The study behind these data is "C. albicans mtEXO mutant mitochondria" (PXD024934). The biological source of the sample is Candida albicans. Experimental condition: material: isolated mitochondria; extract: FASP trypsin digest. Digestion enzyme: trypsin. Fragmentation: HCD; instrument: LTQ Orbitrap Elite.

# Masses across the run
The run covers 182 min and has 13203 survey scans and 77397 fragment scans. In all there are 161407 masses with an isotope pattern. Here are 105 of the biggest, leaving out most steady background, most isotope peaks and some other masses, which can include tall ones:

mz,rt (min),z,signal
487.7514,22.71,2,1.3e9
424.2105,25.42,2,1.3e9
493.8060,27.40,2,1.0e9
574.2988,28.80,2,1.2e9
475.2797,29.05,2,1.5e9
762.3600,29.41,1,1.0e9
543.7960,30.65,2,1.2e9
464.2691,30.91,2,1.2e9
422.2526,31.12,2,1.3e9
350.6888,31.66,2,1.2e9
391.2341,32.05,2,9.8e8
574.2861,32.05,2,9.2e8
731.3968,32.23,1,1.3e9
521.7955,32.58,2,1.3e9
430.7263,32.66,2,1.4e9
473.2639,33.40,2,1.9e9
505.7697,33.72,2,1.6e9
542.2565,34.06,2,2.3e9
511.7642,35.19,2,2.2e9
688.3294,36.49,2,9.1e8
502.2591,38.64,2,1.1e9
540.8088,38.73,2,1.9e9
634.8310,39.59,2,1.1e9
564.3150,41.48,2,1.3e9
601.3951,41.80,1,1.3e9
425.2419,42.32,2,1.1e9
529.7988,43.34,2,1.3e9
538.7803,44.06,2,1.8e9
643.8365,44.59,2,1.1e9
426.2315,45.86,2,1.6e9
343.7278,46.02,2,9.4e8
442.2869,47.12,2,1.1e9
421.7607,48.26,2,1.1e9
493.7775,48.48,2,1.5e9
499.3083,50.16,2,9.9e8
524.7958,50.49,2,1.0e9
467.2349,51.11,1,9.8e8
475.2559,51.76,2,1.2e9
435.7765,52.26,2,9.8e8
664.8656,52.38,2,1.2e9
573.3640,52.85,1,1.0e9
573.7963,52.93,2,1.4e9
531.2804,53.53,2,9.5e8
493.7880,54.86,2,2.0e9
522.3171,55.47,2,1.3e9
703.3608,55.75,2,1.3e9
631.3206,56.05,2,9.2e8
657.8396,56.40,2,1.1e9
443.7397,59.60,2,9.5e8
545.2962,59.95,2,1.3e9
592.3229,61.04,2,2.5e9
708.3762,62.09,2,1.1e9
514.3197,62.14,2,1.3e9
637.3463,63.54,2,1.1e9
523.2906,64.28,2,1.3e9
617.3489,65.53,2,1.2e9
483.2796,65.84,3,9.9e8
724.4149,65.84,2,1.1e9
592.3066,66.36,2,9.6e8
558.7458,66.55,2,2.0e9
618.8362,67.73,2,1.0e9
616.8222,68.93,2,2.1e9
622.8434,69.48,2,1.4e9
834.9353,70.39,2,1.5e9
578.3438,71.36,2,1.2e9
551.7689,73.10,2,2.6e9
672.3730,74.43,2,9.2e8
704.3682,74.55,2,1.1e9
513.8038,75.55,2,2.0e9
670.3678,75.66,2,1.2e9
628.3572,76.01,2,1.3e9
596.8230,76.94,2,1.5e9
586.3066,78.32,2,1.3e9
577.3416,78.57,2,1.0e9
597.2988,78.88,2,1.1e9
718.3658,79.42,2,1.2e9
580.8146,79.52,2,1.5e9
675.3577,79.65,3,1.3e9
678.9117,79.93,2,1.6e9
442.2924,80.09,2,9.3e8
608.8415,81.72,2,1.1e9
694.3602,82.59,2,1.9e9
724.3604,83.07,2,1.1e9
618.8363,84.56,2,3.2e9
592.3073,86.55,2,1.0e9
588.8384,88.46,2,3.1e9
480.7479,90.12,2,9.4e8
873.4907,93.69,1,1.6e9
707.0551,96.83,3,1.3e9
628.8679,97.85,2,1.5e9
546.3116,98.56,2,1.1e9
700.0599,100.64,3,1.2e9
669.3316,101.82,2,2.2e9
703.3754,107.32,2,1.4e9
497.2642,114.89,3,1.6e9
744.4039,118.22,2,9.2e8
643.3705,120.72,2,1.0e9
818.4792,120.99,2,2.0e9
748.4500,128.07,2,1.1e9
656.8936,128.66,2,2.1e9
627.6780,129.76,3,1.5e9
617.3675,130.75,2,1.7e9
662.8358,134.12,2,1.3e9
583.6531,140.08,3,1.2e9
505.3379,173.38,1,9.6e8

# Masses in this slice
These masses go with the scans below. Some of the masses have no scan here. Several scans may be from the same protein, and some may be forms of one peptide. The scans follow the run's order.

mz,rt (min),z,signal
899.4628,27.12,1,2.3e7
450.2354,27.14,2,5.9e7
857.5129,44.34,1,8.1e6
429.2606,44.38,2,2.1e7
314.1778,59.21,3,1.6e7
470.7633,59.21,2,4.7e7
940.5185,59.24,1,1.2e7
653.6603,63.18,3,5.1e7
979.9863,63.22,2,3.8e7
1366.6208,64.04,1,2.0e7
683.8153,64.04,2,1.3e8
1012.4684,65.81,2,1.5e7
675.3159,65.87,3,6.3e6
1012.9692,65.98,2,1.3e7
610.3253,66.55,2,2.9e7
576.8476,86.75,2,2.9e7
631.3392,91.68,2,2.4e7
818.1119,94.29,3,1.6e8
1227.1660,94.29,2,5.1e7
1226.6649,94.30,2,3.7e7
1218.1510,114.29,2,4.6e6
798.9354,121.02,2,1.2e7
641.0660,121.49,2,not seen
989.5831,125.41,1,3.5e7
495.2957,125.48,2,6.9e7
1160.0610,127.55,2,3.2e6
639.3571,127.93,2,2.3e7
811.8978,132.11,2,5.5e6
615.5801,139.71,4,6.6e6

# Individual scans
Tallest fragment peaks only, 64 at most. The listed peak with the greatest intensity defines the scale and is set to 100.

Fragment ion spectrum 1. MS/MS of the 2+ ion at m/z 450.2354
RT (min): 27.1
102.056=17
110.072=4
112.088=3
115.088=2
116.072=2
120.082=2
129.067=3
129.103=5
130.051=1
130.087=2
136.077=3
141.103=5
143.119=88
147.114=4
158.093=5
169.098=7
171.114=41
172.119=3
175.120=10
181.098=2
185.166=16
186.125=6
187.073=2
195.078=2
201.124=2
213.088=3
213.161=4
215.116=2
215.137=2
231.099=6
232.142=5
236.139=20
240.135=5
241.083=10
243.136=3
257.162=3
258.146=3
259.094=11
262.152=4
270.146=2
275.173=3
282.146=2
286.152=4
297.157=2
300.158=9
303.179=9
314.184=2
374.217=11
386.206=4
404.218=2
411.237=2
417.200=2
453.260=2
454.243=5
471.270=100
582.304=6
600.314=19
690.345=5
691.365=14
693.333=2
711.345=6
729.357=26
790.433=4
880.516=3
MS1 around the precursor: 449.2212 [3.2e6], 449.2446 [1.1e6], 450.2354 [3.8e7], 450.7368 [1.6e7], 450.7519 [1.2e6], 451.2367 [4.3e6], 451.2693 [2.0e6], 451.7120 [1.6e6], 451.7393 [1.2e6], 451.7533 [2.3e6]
Candidate peptides:
* GLEEPAAGR (prob. 99%)
From: Ccc1p (CCC1, Q59SS1)
Annotated peaks: 102.056 is imm E, 112.088 is imm R-NH3, 129.067 is internal AG, 141.103 is internal PA-CO, 143.119 is a2, 158.093 is y1-NH3, 169.098 is internal PA, 171.114 is b2, 172.119 is b2 isotope, 175.120 is y1, 215.116 is y2-NH3, 231.099 is internal EE-CO, 232.142 is y2, 236.139 is y5++, 240.135 is internal PAA, 241.083 is internal EE-H2O, 243.136 is internal LE, 259.094 is internal EE, 282.146 is b3-H2O, 286.152 is y3-NH3, 297.157 is internal PAAG, 300.158 is b3, 303.179 is y3, 374.217 is y4, 454.243 is y5-NH3, 471.270 is y5, 582.304 is y6-H2O, 600.314 is y6, 711.345 is y7-H2O, 729.357 is y7

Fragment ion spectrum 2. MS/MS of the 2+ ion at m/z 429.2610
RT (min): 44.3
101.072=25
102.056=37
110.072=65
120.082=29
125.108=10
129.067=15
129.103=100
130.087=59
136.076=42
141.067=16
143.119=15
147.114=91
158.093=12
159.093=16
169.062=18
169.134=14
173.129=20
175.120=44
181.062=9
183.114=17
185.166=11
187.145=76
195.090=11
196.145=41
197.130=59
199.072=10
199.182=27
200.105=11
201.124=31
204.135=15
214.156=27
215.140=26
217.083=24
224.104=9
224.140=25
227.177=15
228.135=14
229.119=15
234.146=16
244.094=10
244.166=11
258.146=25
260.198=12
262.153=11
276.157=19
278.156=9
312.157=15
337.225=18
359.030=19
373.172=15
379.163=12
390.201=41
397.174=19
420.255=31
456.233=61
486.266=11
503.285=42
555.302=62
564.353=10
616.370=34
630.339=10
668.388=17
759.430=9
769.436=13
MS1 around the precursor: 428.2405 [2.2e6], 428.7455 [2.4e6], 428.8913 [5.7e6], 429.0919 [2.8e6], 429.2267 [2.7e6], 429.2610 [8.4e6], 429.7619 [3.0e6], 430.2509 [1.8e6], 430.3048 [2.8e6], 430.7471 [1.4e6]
Candidate peptides:
* QLLLNEK (prob. 90%)
* QLIINEK (prob. 5%)
These differ only by I and L, which have the same mass.
From: CAP1-binding-protein (YBP1, Q5AKU3)
Annotated peaks (first sequence): 101.072 is a1, 102.056 is imm E, 129.103 is y1-H2O, 130.087 is y1-NH3, 147.114 is y1, 214.156 is a2, 224.140 is b2-H2O, 258.146 is y2-H2O, 276.157 is y2, 337.225 is b3-H2O, 373.172 is y3-NH3, 390.201 is y3, 420.255 is prec-H2O++, 503.285 is y4, 564.353 is b5-H2O, 616.370 is y5

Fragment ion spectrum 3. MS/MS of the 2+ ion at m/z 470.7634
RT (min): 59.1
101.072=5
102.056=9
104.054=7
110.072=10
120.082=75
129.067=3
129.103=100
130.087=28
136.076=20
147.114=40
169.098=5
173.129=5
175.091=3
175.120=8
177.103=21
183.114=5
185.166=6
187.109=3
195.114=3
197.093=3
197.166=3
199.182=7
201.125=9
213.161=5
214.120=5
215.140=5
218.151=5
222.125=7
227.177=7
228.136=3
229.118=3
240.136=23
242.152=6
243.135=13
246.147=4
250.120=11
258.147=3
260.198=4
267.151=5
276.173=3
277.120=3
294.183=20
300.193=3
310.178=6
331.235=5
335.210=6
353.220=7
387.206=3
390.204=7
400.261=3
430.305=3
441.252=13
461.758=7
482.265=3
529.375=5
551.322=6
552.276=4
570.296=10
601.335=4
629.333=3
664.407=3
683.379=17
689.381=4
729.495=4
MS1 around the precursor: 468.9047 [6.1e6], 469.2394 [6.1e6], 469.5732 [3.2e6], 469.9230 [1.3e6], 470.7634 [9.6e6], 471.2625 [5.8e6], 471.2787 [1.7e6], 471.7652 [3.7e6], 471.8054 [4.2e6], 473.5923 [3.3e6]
Candidate peptides:
* EKLEFFK (prob. 99%)
From: Ccc1p (CCC1, Q59SS1)
Annotated peaks: 102.056 is a1, 120.082 is imm F, 129.103 is y1-H2O, 130.087 is y1-NH3, 147.114 is y1, 215.140 is internal LE-CO, 240.136 is b2-H2O, 243.135 is internal LE, 258.147 is b2, 276.173 is y2-H2O, 277.120 is internal EF, 294.183 is y2, 353.220 is b3-H2O, 390.204 is internal LEF, 441.252 is y3, 461.758 is prec-H2O++, 482.265 is b4-H2O, 570.296 is y4, 629.333 is b5-H2O, 683.379 is y5

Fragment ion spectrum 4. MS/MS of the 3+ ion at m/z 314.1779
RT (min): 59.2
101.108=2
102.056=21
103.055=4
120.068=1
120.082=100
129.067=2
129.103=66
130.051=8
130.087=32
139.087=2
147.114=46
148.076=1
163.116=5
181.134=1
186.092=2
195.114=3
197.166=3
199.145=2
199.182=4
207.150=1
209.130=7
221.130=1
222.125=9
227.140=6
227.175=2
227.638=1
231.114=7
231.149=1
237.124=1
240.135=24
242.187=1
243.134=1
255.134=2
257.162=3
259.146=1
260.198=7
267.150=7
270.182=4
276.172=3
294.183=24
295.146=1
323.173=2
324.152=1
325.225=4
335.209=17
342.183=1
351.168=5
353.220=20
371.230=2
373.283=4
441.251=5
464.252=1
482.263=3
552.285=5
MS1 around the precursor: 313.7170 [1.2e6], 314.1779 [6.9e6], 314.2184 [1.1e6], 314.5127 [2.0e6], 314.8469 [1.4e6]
The same neutral mass as scan 3, in a different charge state and at about the same time. The peaks in common include that scan's y1, y2 and y3.
Candidate peptides:
* EKLEFFK (prob. 98%)
From: Ccc1p (CCC1, Q59SS1)
Annotated peaks: 101.108 is imm K, 102.056 is a1, 120.082 is imm F, 129.103 is y1-H2O, 130.087 is y1-NH3, 147.114 is y1, 221.130 is y3++, 240.135 is b2-H2O, 242.187 is internal KL, 243.134 is internal LE, 267.150 is internal FF-CO, 276.172 is y2-H2O, 294.183 is y2, 295.146 is internal FF, 353.220 is b3-H2O, 371.230 is b3, 441.251 is y3, 482.263 is b4-H2O, 552.285 is y4-H2O

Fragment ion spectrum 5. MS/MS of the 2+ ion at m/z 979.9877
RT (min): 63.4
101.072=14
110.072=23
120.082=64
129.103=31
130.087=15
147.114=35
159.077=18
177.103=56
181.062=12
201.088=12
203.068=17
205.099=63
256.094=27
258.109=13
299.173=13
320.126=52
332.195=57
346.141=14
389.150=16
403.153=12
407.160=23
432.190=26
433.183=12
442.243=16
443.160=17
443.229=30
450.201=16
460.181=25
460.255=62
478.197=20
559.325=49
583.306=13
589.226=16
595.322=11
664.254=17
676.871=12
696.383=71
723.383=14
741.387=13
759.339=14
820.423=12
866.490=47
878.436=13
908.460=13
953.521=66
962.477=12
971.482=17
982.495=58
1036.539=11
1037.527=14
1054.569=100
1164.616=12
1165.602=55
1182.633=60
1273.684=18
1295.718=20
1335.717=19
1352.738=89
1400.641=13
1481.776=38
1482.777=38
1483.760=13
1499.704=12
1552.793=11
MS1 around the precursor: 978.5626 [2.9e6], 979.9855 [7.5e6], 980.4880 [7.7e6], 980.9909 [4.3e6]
Candidate peptides:
* GFDSAEGLQTSGLHVQGQK (prob. 99%)
From: Profilin (PFY1, P53696)
Annotated peaks: 101.072 is imm Q, 110.072 is imm H, 120.082 is imm F, 129.103 is y1-H2O, 130.087 is y1-NH3, 147.114 is y1, 159.077 is internal SA, 177.103 is a2, 201.088 is internal AE, 203.068 is internal DS, 205.099 is b2, 258.109 is internal AEG, 299.173 is internal GLQ, 320.126 is b3, 332.195 is y3, 389.150 is b4-H2O, 407.160 is b4, 442.243 is y4-H2O, 443.229 is y4-NH3, 450.201 is a5, 460.181 is b5-H2O, 460.255 is y4, 478.197 is b5, 559.325 is y5, 583.306 is y11-NH3++, 589.226 is b6-H2O, 664.254 is b7, 676.871 is y13++, 696.383 is y6, 741.387 is y14++, 759.339 is b8-H2O, 820.423 is y16++, 866.490 is y8, 953.521 is y9, 971.482 is prec-NH3++, 1054.569 is y10, 1164.616 is y11-H2O, 1165.602 is y11-NH3, 1182.633 is y11, 1295.718 is y12, 1335.717 is y13-NH3, 1352.738 is y13, 1400.641 is b14, 1481.776 is y14, 1482.777 is y14 isotope, 1499.704 is b15

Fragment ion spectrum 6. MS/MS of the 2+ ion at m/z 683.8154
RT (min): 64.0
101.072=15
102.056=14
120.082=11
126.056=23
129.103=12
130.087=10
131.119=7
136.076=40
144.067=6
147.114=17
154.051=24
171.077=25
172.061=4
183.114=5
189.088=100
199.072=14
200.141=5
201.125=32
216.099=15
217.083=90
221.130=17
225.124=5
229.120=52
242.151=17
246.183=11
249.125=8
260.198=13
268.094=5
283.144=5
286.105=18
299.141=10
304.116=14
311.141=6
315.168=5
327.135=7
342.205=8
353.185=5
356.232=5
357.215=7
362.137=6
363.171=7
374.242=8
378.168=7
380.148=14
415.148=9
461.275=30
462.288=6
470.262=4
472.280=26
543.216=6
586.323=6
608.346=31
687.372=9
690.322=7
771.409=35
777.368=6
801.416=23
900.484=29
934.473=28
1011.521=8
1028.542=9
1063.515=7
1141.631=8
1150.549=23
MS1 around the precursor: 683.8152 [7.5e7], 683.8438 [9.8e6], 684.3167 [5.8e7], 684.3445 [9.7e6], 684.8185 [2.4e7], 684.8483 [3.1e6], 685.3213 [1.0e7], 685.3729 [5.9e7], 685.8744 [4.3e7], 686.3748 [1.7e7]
Candidate peptides:
* SESEYYFSQVK (prob. 99%)
From: Ccc1p (CCC1, Q59SS1)
Annotated peaks: 101.072 is imm Q, 102.056 is imm E, 120.082 is imm F, 129.103 is y1-H2O, 130.087 is y1-NH3, 136.076 is imm Y, 147.114 is y1, 189.088 is a2, 199.072 is b2-H2O, 216.099 is internal SQ, 217.083 is b2, 246.183 is y2, 283.144 is internal YF-CO, 286.105 is b3-H2O, 299.141 is internal YY-CO, 304.116 is b3, 311.141 is internal YF, 315.168 is internal SQV, 327.135 is internal YY, 356.232 is y3-H2O, 357.215 is y3-NH3, 362.137 is internal SEY-H2O, 363.171 is internal FSQ, 374.242 is y3, 380.148 is internal SEY, 415.148 is b4-H2O, 461.275 is y4, 608.346 is y5, 771.409 is y6, 934.473 is y7, 1063.515 is y8, 1150.549 is y9

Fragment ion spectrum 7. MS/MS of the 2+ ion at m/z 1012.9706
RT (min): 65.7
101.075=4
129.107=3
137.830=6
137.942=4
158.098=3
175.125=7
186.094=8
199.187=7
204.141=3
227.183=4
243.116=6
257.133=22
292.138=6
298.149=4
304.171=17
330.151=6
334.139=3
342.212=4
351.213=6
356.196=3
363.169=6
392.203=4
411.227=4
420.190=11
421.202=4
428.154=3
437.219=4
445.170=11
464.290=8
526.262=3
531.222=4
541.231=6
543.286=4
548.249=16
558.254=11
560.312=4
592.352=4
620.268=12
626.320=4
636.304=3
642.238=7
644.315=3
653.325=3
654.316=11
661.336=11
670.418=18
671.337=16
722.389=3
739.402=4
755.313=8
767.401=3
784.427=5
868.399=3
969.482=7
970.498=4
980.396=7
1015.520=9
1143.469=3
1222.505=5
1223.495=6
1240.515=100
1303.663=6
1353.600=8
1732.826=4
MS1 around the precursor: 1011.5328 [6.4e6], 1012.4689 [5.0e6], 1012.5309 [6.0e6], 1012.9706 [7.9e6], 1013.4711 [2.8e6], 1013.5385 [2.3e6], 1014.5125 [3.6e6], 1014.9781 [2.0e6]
Candidate peptides:
* LIDSNQIPYGSTDSNDER via the M+1 peak (prob. 90%)
From: Ccc1p (CCC1, Q59SS1)
Annotated peaks: 356.196 is internal NQI, 411.227 is b4-H2O, 445.170 is internal DSNQ, 526.262 is b5-NH3, 543.286 is b5, 620.268 is y5, 653.325 is b6-H2O, 654.316 is b6-NH3, 671.337 is b6, 767.401 is b7-NH3, 784.427 is b7, 980.396 is y9, 1143.469 is y10, 1222.505 is y11-H2O, 1223.495 is y11-NH3, 1240.515 is y11, 1353.600 is y12

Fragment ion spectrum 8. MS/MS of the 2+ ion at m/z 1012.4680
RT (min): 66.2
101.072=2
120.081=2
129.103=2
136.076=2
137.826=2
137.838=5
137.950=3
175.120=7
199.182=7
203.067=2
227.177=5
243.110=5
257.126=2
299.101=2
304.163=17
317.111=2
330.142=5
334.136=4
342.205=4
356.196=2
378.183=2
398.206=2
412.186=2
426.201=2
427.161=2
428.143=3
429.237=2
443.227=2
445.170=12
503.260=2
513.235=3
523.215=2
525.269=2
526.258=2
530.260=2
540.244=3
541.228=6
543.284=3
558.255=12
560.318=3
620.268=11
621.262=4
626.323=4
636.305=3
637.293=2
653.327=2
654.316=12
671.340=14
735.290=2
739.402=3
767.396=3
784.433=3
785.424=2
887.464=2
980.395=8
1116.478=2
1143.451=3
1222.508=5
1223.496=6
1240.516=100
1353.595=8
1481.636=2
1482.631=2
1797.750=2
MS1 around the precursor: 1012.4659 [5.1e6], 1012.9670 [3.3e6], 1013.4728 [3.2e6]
Candidate peptides:
* LIDSNQIPYGSTDSNDER (prob. 99%)
From: Ccc1p (CCC1, Q59SS1)
Annotated peaks: 101.072 is imm Q, 136.076 is imm Y, 175.120 is y1, 199.182 is a2, 203.067 is internal DS, 227.177 is b2, 243.110 is internal NQ, 299.101 is internal DSN-H2O, 304.163 is y2, 317.111 is internal DSN, 330.142 is internal SNQ, 342.205 is b3, 356.196 is internal NQI, 429.237 is b4, 443.227 is internal SNQI, 445.170 is internal DSNQ, 525.269 is b5-H2O, 526.258 is b5-NH3, 543.284 is b5, 620.268 is y5, 653.327 is b6-H2O, 654.316 is b6-NH3, 671.340 is b6, 735.290 is y6, 767.396 is b7-NH3, 784.433 is b7, 980.395 is y9, 1143.451 is y10, 1222.508 is y11-H2O, 1223.496 is y11-NH3, 1240.516 is y11, 1353.595 is y12, 1797.750 is y16

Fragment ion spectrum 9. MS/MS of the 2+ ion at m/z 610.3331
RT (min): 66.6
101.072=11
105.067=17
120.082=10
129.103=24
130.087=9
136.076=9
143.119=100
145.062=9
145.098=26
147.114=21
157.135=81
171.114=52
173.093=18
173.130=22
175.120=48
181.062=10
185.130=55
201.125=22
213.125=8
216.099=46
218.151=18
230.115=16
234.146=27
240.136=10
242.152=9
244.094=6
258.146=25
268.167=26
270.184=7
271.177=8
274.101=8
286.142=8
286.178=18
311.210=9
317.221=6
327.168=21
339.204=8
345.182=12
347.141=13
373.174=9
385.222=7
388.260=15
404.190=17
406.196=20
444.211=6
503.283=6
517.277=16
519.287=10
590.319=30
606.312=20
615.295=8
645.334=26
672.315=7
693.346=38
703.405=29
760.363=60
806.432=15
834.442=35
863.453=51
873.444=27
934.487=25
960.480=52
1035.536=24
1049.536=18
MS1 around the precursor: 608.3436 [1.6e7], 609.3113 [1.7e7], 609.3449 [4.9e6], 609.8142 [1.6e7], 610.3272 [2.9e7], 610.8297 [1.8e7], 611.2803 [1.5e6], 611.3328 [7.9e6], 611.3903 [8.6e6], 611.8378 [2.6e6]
Candidate peptides:
* ALTAGLSSLGDSK (prob. 99%)
From: Ccc1p (CCC1, Q59SS1)
Annotated peaks: 129.103 is y1-H2O, 130.087 is y1-NH3, 147.114 is y1, 157.135 is a2, 185.130 is b2, 230.115 is internal TAG, 234.146 is y2, 240.136 is internal GLS-H2O, 242.152 is internal AGL, 258.146 is internal GLS, 268.167 is b3-H2O, 286.142 is internal LGD, 286.178 is b3, 339.204 is b4-H2O, 345.182 is internal GLSS, 373.174 is internal SLGD, 406.196 is y4, 606.312 is y6, 693.346 is y7, 806.432 is y8, 863.453 is y9, 934.487 is y10, 1035.536 is y11

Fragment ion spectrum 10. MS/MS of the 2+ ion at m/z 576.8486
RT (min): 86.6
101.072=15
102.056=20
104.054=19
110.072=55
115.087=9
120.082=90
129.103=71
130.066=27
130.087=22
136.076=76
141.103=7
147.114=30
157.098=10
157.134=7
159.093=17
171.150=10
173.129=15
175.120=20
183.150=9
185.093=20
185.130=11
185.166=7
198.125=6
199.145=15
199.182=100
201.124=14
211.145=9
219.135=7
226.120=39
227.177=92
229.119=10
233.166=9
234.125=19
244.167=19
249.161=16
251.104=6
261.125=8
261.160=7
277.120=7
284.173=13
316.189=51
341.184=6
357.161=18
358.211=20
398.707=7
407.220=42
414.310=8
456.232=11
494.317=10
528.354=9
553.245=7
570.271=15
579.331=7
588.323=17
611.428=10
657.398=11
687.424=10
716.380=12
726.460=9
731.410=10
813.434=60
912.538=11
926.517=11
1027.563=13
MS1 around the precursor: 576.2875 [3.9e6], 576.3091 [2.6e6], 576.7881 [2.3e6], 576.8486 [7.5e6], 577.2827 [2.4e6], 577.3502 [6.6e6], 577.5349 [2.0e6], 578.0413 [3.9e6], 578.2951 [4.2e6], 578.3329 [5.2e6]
Candidate peptides:
* LIIPQMVNPK (prob. 99%)
From: CAP1-binding-protein (YBP1, Q5AKU3)
Annotated peaks: 101.072 is imm Q, 104.054 is imm M, 129.103 is y1-H2O, 130.087 is y1-NH3, 147.114 is y1, 199.182 is a2, 227.177 is b2, 244.167 is y2, 341.184 is y3-NH3, 357.161 is internal PQM, 358.211 is y3, 398.707 is y7-NH3++, 407.220 is y7++, 456.232 is internal PQMV, 570.271 is internal PQMVN, 588.323 is y5, 716.380 is y6, 813.434 is y7, 926.517 is y8

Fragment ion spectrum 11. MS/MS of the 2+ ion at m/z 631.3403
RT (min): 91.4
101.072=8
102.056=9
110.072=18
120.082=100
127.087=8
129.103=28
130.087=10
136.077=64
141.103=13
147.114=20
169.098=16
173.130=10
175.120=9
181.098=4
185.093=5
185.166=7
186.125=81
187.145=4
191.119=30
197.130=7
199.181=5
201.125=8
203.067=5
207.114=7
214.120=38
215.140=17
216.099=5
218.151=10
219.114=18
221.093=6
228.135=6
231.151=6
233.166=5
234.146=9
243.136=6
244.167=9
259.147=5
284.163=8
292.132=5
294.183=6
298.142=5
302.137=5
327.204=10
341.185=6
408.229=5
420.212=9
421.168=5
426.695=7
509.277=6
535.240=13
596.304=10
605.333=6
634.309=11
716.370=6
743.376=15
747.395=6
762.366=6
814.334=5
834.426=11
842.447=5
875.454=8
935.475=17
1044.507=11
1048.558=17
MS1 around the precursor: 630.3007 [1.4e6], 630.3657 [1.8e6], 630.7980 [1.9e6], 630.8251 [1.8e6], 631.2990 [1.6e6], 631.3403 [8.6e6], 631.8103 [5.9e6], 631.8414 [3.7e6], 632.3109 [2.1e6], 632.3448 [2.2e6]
Candidate peptides:
* NVLTSIVDSDAK (prob. 99%)
From: CAP1-binding-protein (YBP1, Q5AKU3)
Annotated peaks: 129.103 is y1-H2O, 130.087 is y1-NH3, 147.114 is y1, 186.125 is a2, 201.125 is y2-NH3, 214.120 is b2, 218.151 is y2, 302.137 is internal VDS, 327.204 is b3, 420.212 is y4, 535.240 is y5, 634.309 is y6, 747.395 is y7, 834.426 is y8, 935.475 is y9, 1048.558 is y10

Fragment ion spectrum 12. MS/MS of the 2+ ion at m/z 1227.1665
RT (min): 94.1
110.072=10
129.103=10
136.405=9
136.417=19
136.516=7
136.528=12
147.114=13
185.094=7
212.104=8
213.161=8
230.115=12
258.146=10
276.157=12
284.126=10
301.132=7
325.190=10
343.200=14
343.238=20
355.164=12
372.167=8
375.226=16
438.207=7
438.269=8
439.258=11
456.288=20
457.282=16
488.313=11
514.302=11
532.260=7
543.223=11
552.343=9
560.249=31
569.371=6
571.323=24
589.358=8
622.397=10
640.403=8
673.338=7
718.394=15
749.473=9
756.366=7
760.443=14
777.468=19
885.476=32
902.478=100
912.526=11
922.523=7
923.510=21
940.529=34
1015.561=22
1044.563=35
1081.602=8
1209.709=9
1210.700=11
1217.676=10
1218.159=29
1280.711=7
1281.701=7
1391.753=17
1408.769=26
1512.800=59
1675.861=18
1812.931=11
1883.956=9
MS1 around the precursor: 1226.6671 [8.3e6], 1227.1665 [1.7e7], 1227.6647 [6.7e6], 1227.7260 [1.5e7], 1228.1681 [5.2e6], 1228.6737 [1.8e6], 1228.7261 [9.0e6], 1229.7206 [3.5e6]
Candidate peptides:
* QTILIAHYPSGVQPGEATTLVEK via the M+1 peak (prob. 99%)
From: Profilin (PFY1, P53696)
Annotated peaks: 110.072 is imm H, 129.103 is y1-H2O, 147.114 is y1, 185.094 is internal PS, 212.104 is b2-H2O, 213.161 is internal LV, 230.115 is b2, 258.146 is y2-H2O, 276.157 is y2, 284.126 is internal PGE, 301.132 is internal HY, 325.190 is b3-H2O, 343.200 is b3, 355.164 is internal PGEA, 372.167 is internal AHY, 375.226 is y3, 438.269 is b4-H2O, 439.258 is b4-NH3, 456.288 is b4, 488.313 is y4, 552.343 is b5-NH3, 569.371 is b5, 589.358 is y5, 622.397 is b6-H2O, 640.403 is b6, 749.473 is a7, 760.443 is b7-NH3, 777.468 is b7, 922.523 is b8-H2O, 923.510 is b8-NH3, 940.529 is b8, 1044.563 is y10, 1218.159 is prec-NH3++, 1280.711 is b12, 1391.753 is b13-NH3, 1408.769 is b13, 1512.800 is y15, 1675.861 is y16, 1812.931 is y17, 1883.956 is y18

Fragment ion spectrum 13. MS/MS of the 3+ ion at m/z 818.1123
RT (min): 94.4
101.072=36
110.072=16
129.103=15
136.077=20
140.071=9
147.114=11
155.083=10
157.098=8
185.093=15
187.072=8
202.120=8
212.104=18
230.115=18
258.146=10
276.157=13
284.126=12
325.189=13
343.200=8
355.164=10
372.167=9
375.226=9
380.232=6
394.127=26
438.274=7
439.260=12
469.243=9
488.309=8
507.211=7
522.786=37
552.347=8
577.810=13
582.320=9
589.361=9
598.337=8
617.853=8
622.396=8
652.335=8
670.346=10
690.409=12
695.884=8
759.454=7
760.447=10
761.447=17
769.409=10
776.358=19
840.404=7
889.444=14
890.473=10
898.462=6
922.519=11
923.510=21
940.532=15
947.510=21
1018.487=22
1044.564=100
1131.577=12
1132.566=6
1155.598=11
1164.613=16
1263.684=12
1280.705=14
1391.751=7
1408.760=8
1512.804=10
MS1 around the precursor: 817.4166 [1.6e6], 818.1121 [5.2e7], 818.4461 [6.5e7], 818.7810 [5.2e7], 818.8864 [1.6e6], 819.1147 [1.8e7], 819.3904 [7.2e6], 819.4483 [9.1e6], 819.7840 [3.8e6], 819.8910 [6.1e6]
Candidate peptides:
* QTILIAHYPSGVQPGEATTLVEK (prob. 99%)
From: Profilin (PFY1, P53696)
Annotated peaks: 101.072 is a1, 110.072 is imm H, 129.103 is y1-H2O, 136.077 is imm Y, 147.114 is y1, 155.083 is internal PG, 157.098 is internal GV, 185.093 is internal PS, 187.072 is internal GE, 202.120 is a2, 212.104 is b2-H2O, 230.115 is b2, 258.146 is y2-H2O, 276.157 is y2, 284.126 is internal PGE, 325.189 is b3-H2O, 343.200 is b3, 355.164 is internal PGEA, 372.167 is internal AHY, 375.226 is y3, 380.232 is b7-H2O++, 438.274 is b4-H2O, 439.260 is b4-NH3, 469.243 is internal PSGVQ, 488.309 is y4, 522.786 is y10++, 552.347 is b5-NH3, 577.810 is y11-H2O++, 582.320 is b11-H2O++, 589.361 is y5, 622.396 is b6-H2O, 690.409 is y6, 695.884 is b13-H2O++, 759.454 is b7-H2O, 760.447 is b7-NH3, 761.447 is y7, 922.519 is b8-H2O, 923.510 is b8-NH3, 940.532 is b8, 947.510 is y9, 1044.564 is y10, 1155.598 is y11-NH3, 1164.613 is b11-NH3, 1263.684 is b12-NH3, 1280.705 is b12, 1391.751 is b13-NH3, 1408.760 is b13, 1512.804 is y15

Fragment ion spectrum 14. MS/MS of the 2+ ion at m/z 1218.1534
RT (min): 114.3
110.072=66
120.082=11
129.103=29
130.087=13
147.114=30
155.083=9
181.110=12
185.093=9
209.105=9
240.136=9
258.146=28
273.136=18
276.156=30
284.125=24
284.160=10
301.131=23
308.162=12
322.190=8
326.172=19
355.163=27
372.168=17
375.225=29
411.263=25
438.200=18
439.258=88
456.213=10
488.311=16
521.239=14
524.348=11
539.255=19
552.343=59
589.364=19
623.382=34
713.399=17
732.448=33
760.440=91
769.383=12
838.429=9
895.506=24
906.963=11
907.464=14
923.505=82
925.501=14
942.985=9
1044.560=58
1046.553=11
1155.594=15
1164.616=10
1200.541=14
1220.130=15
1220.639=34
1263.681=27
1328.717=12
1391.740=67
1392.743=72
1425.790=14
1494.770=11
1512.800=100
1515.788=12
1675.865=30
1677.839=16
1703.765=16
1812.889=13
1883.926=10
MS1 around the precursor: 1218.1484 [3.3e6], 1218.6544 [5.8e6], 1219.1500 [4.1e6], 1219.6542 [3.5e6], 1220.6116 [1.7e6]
Relative to scan 13, this peptide measures about 17.02 Da lighter. Recurring here: scan 13's y1, y2, y3, y4, y5, y10 and y15. Moved by the same mass: that scan's b3 to 326.172, b8 to 923.505, b12 to 1263.681, b13 to 1391.740.
Candidate peptides:
* (pyro)-QTILIAHYPSGVQPGEATTLVEK (prob. 99%)
From: Profilin (PFY1, P53696)
Annotated peaks: 110.072 is imm H, 129.103 is y1-H2O, 130.087 is y1-NH3, 147.114 is y1, 155.083 is internal PG, 181.110 is internal AH-CO, 185.093 is a2, 209.105 is internal AH, 258.146 is y2-H2O, 273.136 is internal HY-CO, 276.156 is y2, 284.125 is internal PGE, 301.131 is internal HY, 308.162 is b3-H2O, 322.190 is internal IAH, 326.172 is b3, 355.163 is internal PGEA, 372.168 is internal AHY, 375.225 is y3, 411.263 is a4, 439.258 is b4, 456.213 is internal PGEAT, 488.311 is y4, 524.348 is a5, 552.343 is b5, 589.364 is y5, 623.382 is b6, 732.448 is a7, 760.440 is b7, 838.429 is y16++, 895.506 is a8, 906.963 is y17++, 907.464 is y17++ isotope, 923.505 is b8, 1044.560 is y10, 1046.553 is y20-H2O++, 1155.594 is y11-NH3, 1164.616 is b11, 1263.681 is b12, 1328.717 is y13, 1391.740 is b13, 1392.743 is b13 isotope, 1494.770 is y15-H2O, 1512.800 is y15, 1675.865 is y16

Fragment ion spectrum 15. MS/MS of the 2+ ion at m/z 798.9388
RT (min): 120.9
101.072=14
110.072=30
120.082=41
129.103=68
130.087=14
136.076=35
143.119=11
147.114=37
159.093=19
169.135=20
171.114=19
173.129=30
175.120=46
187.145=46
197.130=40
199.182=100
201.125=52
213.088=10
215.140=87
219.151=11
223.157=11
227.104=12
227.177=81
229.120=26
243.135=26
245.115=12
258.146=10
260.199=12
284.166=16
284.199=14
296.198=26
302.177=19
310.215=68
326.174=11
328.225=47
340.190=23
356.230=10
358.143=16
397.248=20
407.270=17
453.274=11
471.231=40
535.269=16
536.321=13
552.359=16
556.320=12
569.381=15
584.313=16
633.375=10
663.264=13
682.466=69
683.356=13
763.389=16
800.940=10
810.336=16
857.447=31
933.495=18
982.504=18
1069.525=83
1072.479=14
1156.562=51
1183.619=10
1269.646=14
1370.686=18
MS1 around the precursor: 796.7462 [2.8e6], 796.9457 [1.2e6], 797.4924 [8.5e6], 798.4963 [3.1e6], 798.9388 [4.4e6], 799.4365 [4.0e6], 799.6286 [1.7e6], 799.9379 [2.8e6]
Candidate peptides:
* LLTLSPDTGYEFIK (prob. 90%)
From: CAP1-binding-protein (YBP1, Q5AKU3)
Annotated peaks: 120.082 is imm F, 129.103 is y1-H2O, 130.087 is y1-NH3, 136.076 is imm Y, 147.114 is y1, 199.182 is a2, 227.177 is b2, 260.199 is y2, 310.215 is b3-H2O, 328.225 is b3, 407.270 is y3, 535.269 is y9++, 663.264 is internal PDTGYE, 857.447 is y7, 1069.525 is y9, 1156.562 is y10, 1269.646 is y11, 1370.686 is y12

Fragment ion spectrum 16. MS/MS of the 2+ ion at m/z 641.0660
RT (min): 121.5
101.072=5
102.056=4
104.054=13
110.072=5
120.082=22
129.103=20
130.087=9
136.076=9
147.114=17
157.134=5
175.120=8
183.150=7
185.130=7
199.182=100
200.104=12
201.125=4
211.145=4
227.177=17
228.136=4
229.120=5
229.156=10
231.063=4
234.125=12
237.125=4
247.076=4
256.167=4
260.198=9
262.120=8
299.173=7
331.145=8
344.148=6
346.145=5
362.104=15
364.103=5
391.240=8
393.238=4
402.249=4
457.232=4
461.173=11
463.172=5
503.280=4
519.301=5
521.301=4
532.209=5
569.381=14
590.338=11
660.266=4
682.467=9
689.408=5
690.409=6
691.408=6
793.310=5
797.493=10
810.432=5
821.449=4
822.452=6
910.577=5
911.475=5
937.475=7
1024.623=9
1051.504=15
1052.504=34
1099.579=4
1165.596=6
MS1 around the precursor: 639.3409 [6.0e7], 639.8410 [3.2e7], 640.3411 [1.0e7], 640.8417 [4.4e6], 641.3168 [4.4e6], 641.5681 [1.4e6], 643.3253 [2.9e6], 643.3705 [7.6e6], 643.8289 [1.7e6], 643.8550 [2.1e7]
Candidate peptides: no confident match

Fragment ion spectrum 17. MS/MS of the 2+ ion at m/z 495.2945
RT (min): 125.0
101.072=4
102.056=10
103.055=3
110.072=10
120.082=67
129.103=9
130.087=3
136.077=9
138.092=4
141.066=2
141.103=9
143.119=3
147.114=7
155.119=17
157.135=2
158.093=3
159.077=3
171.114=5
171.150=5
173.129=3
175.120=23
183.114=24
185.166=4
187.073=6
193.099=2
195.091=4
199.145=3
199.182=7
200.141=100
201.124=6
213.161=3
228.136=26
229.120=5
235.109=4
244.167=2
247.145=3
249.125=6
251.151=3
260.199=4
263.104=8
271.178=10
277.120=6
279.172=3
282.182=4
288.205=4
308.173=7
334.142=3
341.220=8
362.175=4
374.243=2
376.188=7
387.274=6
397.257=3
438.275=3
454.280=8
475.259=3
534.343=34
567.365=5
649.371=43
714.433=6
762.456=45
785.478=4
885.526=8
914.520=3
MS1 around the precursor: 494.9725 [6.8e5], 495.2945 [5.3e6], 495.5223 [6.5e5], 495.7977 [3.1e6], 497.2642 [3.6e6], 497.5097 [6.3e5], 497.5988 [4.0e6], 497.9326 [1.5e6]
Candidate peptides:
* NLIDFVIR (prob. 99%)
From: Ccc1p (CCC1, Q59SS1)
Annotated peaks: 120.082 is imm F, 158.093 is y1-NH3, 175.120 is y1, 185.166 is internal VI-CO, 200.141 is a2, 201.124 is internal ID-CO, 213.161 is internal VI, 228.136 is b2, 229.120 is internal ID, 235.109 is internal DF-CO, 247.145 is internal FV, 263.104 is internal DF, 271.178 is y2-NH3, 288.205 is y2, 341.220 is b3, 362.175 is internal DFV, 376.188 is internal IDF, 387.274 is y3, 438.275 is y7++, 475.259 is internal IDFV, 534.343 is y4, 649.371 is y5, 762.456 is y6

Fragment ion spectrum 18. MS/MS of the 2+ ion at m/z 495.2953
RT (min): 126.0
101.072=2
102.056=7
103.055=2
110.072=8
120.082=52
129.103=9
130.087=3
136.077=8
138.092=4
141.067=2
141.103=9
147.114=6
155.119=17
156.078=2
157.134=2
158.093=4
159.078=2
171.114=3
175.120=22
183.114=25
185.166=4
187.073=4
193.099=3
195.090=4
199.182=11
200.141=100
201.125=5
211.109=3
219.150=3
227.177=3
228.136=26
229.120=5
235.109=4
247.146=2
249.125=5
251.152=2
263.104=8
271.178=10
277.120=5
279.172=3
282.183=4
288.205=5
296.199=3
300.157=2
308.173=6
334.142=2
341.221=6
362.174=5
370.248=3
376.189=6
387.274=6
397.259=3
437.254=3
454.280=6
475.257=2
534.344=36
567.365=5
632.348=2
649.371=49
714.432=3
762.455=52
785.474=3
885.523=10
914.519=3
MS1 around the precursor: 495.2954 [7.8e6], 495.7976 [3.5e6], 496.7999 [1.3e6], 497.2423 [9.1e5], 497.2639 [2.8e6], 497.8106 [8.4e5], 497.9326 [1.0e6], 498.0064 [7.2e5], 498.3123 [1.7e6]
The same precursor as scan 17. Shared peaks include that scan's b2, b3, y1, y2, y3, y4, y5 and y6.
Candidate peptides:
* NLIDFVIR (prob. 99%)
From: Ccc1p (CCC1, Q59SS1)
Annotated peaks: 120.082 is imm F, 158.093 is y1-NH3, 175.120 is y1, 199.182 is internal LI-CO, 200.141 is a2, 201.125 is internal ID-CO, 211.109 is b2-NH3, 219.150 is internal FV-CO, 227.177 is internal LI, 228.136 is b2, 229.120 is internal ID, 235.109 is internal DF-CO, 247.146 is internal FV, 263.104 is internal DF, 271.178 is y2-NH3, 288.205 is y2, 341.221 is b3, 362.174 is internal DFV, 370.248 is y3-NH3, 376.189 is internal IDF, 387.274 is y3, 475.257 is internal IDFV, 534.344 is y4, 632.348 is y5-NH3, 649.371 is y5, 762.455 is y6

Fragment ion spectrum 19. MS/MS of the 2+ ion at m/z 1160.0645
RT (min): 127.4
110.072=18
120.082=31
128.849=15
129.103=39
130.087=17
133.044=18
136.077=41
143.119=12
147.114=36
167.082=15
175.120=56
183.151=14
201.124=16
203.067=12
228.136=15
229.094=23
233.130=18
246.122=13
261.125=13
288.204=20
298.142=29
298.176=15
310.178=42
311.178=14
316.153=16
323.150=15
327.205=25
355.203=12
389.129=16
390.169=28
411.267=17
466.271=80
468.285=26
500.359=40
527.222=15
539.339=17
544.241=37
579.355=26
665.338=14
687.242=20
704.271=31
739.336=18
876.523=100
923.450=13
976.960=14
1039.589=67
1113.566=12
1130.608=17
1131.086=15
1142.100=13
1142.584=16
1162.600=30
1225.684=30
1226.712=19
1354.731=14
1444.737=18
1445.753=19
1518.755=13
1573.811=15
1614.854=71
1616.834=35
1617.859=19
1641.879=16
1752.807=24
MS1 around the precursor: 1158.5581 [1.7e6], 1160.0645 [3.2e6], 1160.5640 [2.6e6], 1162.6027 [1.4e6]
Candidate peptides:
* DSLNNC(cam)PYESVYPSLIGVYK via the M+1 peak (prob. 99%)
From: CAP1-binding-protein (YBP1, Q5AKU3)
Annotated peaks: 129.103 is y1-H2O, 130.087 is y1-NH3, 133.044 is imm C(cam), 136.077 is imm Y, 147.114 is y1, 201.124 is internal SL, 203.067 is b2, 228.136 is internal LN, 229.094 is internal NN, 233.130 is internal PY-CO, 261.125 is internal PY, 298.142 is b3-H2O, 298.176 is internal PSL, 310.178 is y2, 316.153 is b3, 389.129 is internal NNC(cam), 390.169 is internal PYE, 466.271 is y4, 468.285 is internal PSLIG, 544.241 is b5, 579.355 is y5, 687.242 is b6-NH3, 704.271 is b6, 739.336 is internal PYESVY, 876.523 is y8, 1039.589 is y9, 1225.684 is y11, 1354.731 is y12, 1614.854 is y14

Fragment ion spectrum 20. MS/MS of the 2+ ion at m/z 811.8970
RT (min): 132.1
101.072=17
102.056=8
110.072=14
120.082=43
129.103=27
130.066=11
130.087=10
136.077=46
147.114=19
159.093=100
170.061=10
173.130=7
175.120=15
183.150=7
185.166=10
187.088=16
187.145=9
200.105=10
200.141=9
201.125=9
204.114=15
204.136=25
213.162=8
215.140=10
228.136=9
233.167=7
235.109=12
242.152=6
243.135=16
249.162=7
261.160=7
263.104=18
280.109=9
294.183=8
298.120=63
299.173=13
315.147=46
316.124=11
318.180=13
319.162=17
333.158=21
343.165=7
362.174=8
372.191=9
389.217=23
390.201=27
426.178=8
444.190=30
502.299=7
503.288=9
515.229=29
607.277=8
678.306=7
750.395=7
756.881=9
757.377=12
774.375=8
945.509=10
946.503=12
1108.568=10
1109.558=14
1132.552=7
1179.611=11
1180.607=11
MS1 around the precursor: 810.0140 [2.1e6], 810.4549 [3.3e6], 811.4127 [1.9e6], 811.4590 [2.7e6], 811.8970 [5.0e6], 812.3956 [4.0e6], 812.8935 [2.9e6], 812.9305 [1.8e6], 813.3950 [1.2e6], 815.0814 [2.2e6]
Candidate peptides:
* (ac)-SWQAYTDNLIANGK (prob. 99%)
From: a variant or close relative of Profilin (PFY1, P53696)
Annotated peaks: 101.072 is imm Q, 102.056 is a1, 129.103 is y1-H2O, 130.087 is y1-NH3, 136.077 is imm Y, 147.114 is y1, 159.093 is imm W, 200.105 is internal QA, 200.141 is internal NL-CO, 204.136 is y2, 228.136 is internal NL, 235.109 is internal AY, 298.120 is b2-H2O, 299.173 is internal IAN, 315.147 is internal WQ, 318.180 is y3, 343.165 is internal DNL, 372.191 is y4-NH3, 389.217 is y4, 426.178 is b3-H2O, 444.190 is b3, 502.299 is y5, 515.229 is b4, 945.509 is y9, 1108.568 is y10, 1179.611 is y11, 1180.607 is y11 isotope

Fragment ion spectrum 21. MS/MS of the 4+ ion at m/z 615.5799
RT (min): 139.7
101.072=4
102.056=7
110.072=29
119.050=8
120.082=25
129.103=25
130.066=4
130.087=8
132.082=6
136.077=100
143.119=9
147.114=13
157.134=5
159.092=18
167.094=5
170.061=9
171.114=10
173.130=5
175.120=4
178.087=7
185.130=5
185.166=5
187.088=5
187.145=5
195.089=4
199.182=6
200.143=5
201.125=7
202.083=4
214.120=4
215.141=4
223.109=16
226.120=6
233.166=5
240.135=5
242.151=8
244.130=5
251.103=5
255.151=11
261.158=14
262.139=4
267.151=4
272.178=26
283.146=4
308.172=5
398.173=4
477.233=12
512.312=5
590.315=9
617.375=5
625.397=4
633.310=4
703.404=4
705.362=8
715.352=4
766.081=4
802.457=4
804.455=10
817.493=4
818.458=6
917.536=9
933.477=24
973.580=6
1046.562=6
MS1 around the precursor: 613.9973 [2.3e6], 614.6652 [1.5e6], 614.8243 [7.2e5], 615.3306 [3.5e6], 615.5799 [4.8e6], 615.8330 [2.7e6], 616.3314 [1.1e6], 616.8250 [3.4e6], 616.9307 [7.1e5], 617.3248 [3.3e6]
Candidate peptides:
* YSNEEKEQLLGHILTILSENK via the M+1 peak (prob. 90%)
From: CAP1-binding-protein (YBP1, Q5AKU3)
Annotated peaks: 101.072 is imm Q, 102.056 is imm E, 110.072 is imm H, 129.103 is y1-H2O, 130.087 is y1-NH3, 136.077 is imm Y, 147.114 is y1, 187.088 is y3-NH3++, 223.109 is a2, 244.130 is y2-NH3, 251.103 is b2, 261.158 is y2, 308.172 is internal LGH, 477.233 is y4, 590.315 is y5, 703.404 is y6, 804.455 is y7, 917.536 is y8

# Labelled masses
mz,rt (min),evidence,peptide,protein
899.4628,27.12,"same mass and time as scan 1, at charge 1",GLEEPAAGR,CCC1
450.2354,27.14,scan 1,GLEEPAAGR,CCC1
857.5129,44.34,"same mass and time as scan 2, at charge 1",QLLLNEK,YBP1
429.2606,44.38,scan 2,QLLLNEK,YBP1
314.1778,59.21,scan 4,EKLEFFK,CCC1
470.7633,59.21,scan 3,EKLEFFK,CCC1
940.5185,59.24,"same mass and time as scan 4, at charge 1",EKLEFFK,CCC1
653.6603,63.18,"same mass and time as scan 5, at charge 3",GFDSAEGLQTSGLHVQGQK,PFY1
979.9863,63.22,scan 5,GFDSAEGLQTSGLHVQGQK,PFY1
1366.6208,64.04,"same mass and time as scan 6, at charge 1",SESEYYFSQVK,CCC1
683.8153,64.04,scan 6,SESEYYFSQVK,CCC1
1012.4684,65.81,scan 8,LIDSNQIPYGSTDSNDER,CCC1
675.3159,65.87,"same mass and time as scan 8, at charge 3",LIDSNQIPYGSTDSNDER,CCC1
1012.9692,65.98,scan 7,LIDSNQIPYGSTDSNDER via the M+1 peak,CCC1
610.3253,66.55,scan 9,ALTAGLSSLGDSK,CCC1
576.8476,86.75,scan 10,LIIPQMVNPK,YBP1
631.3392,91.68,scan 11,NVLTSIVDSDAK,YBP1
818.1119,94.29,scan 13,QTILIAHYPSGVQPGEATTLVEK,PFY1
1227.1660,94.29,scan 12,QTILIAHYPSGVQPGEATTLVEK via the M+1 peak,PFY1
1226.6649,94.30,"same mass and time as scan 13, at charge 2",QTILIAHYPSGVQPGEATTLVEK,PFY1
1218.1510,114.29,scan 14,(pyro)-QTILIAHYPSGVQPGEATTLVEK,PFY1
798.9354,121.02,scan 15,LLTLSPDTGYEFIK,YBP1
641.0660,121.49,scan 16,not assigned,-
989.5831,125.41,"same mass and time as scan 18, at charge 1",NLIDFVIR,CCC1
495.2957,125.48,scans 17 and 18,NLIDFVIR,CCC1
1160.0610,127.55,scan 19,DSLNNC(cam)PYESVYPSLIGVYK via the M+1 peak,YBP1
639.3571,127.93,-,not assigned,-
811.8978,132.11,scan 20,(ac)-SWQAYTDNLIANGK,a variant or close relative of PFY1
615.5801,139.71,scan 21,YSNEEKEQLLGHILTILSENK via the M+1 peak,YBP1

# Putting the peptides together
- Scans 1, 3, 4, 6, 7, 8, 9, 17 and 18: 6 peptides of Ccc1p (CCC1, Q59SS1). These scans cover residues 30-47, 109-121, 148-158, 160-166, 202-209 and 213-221 of its 312 residues.
- Scans 2, 10, 11, 15, 19 and 21: 6 peptides of CAP1-binding-protein (YBP1, Q5AKU3). These scans cover residues 34-54, 337-348, 388-397 and 469-509 of its 643 residues.
- Scans 5, 12, 13, 14 and 20: 3 peptides of Profilin (PFY1, P53696) or of its close relatives.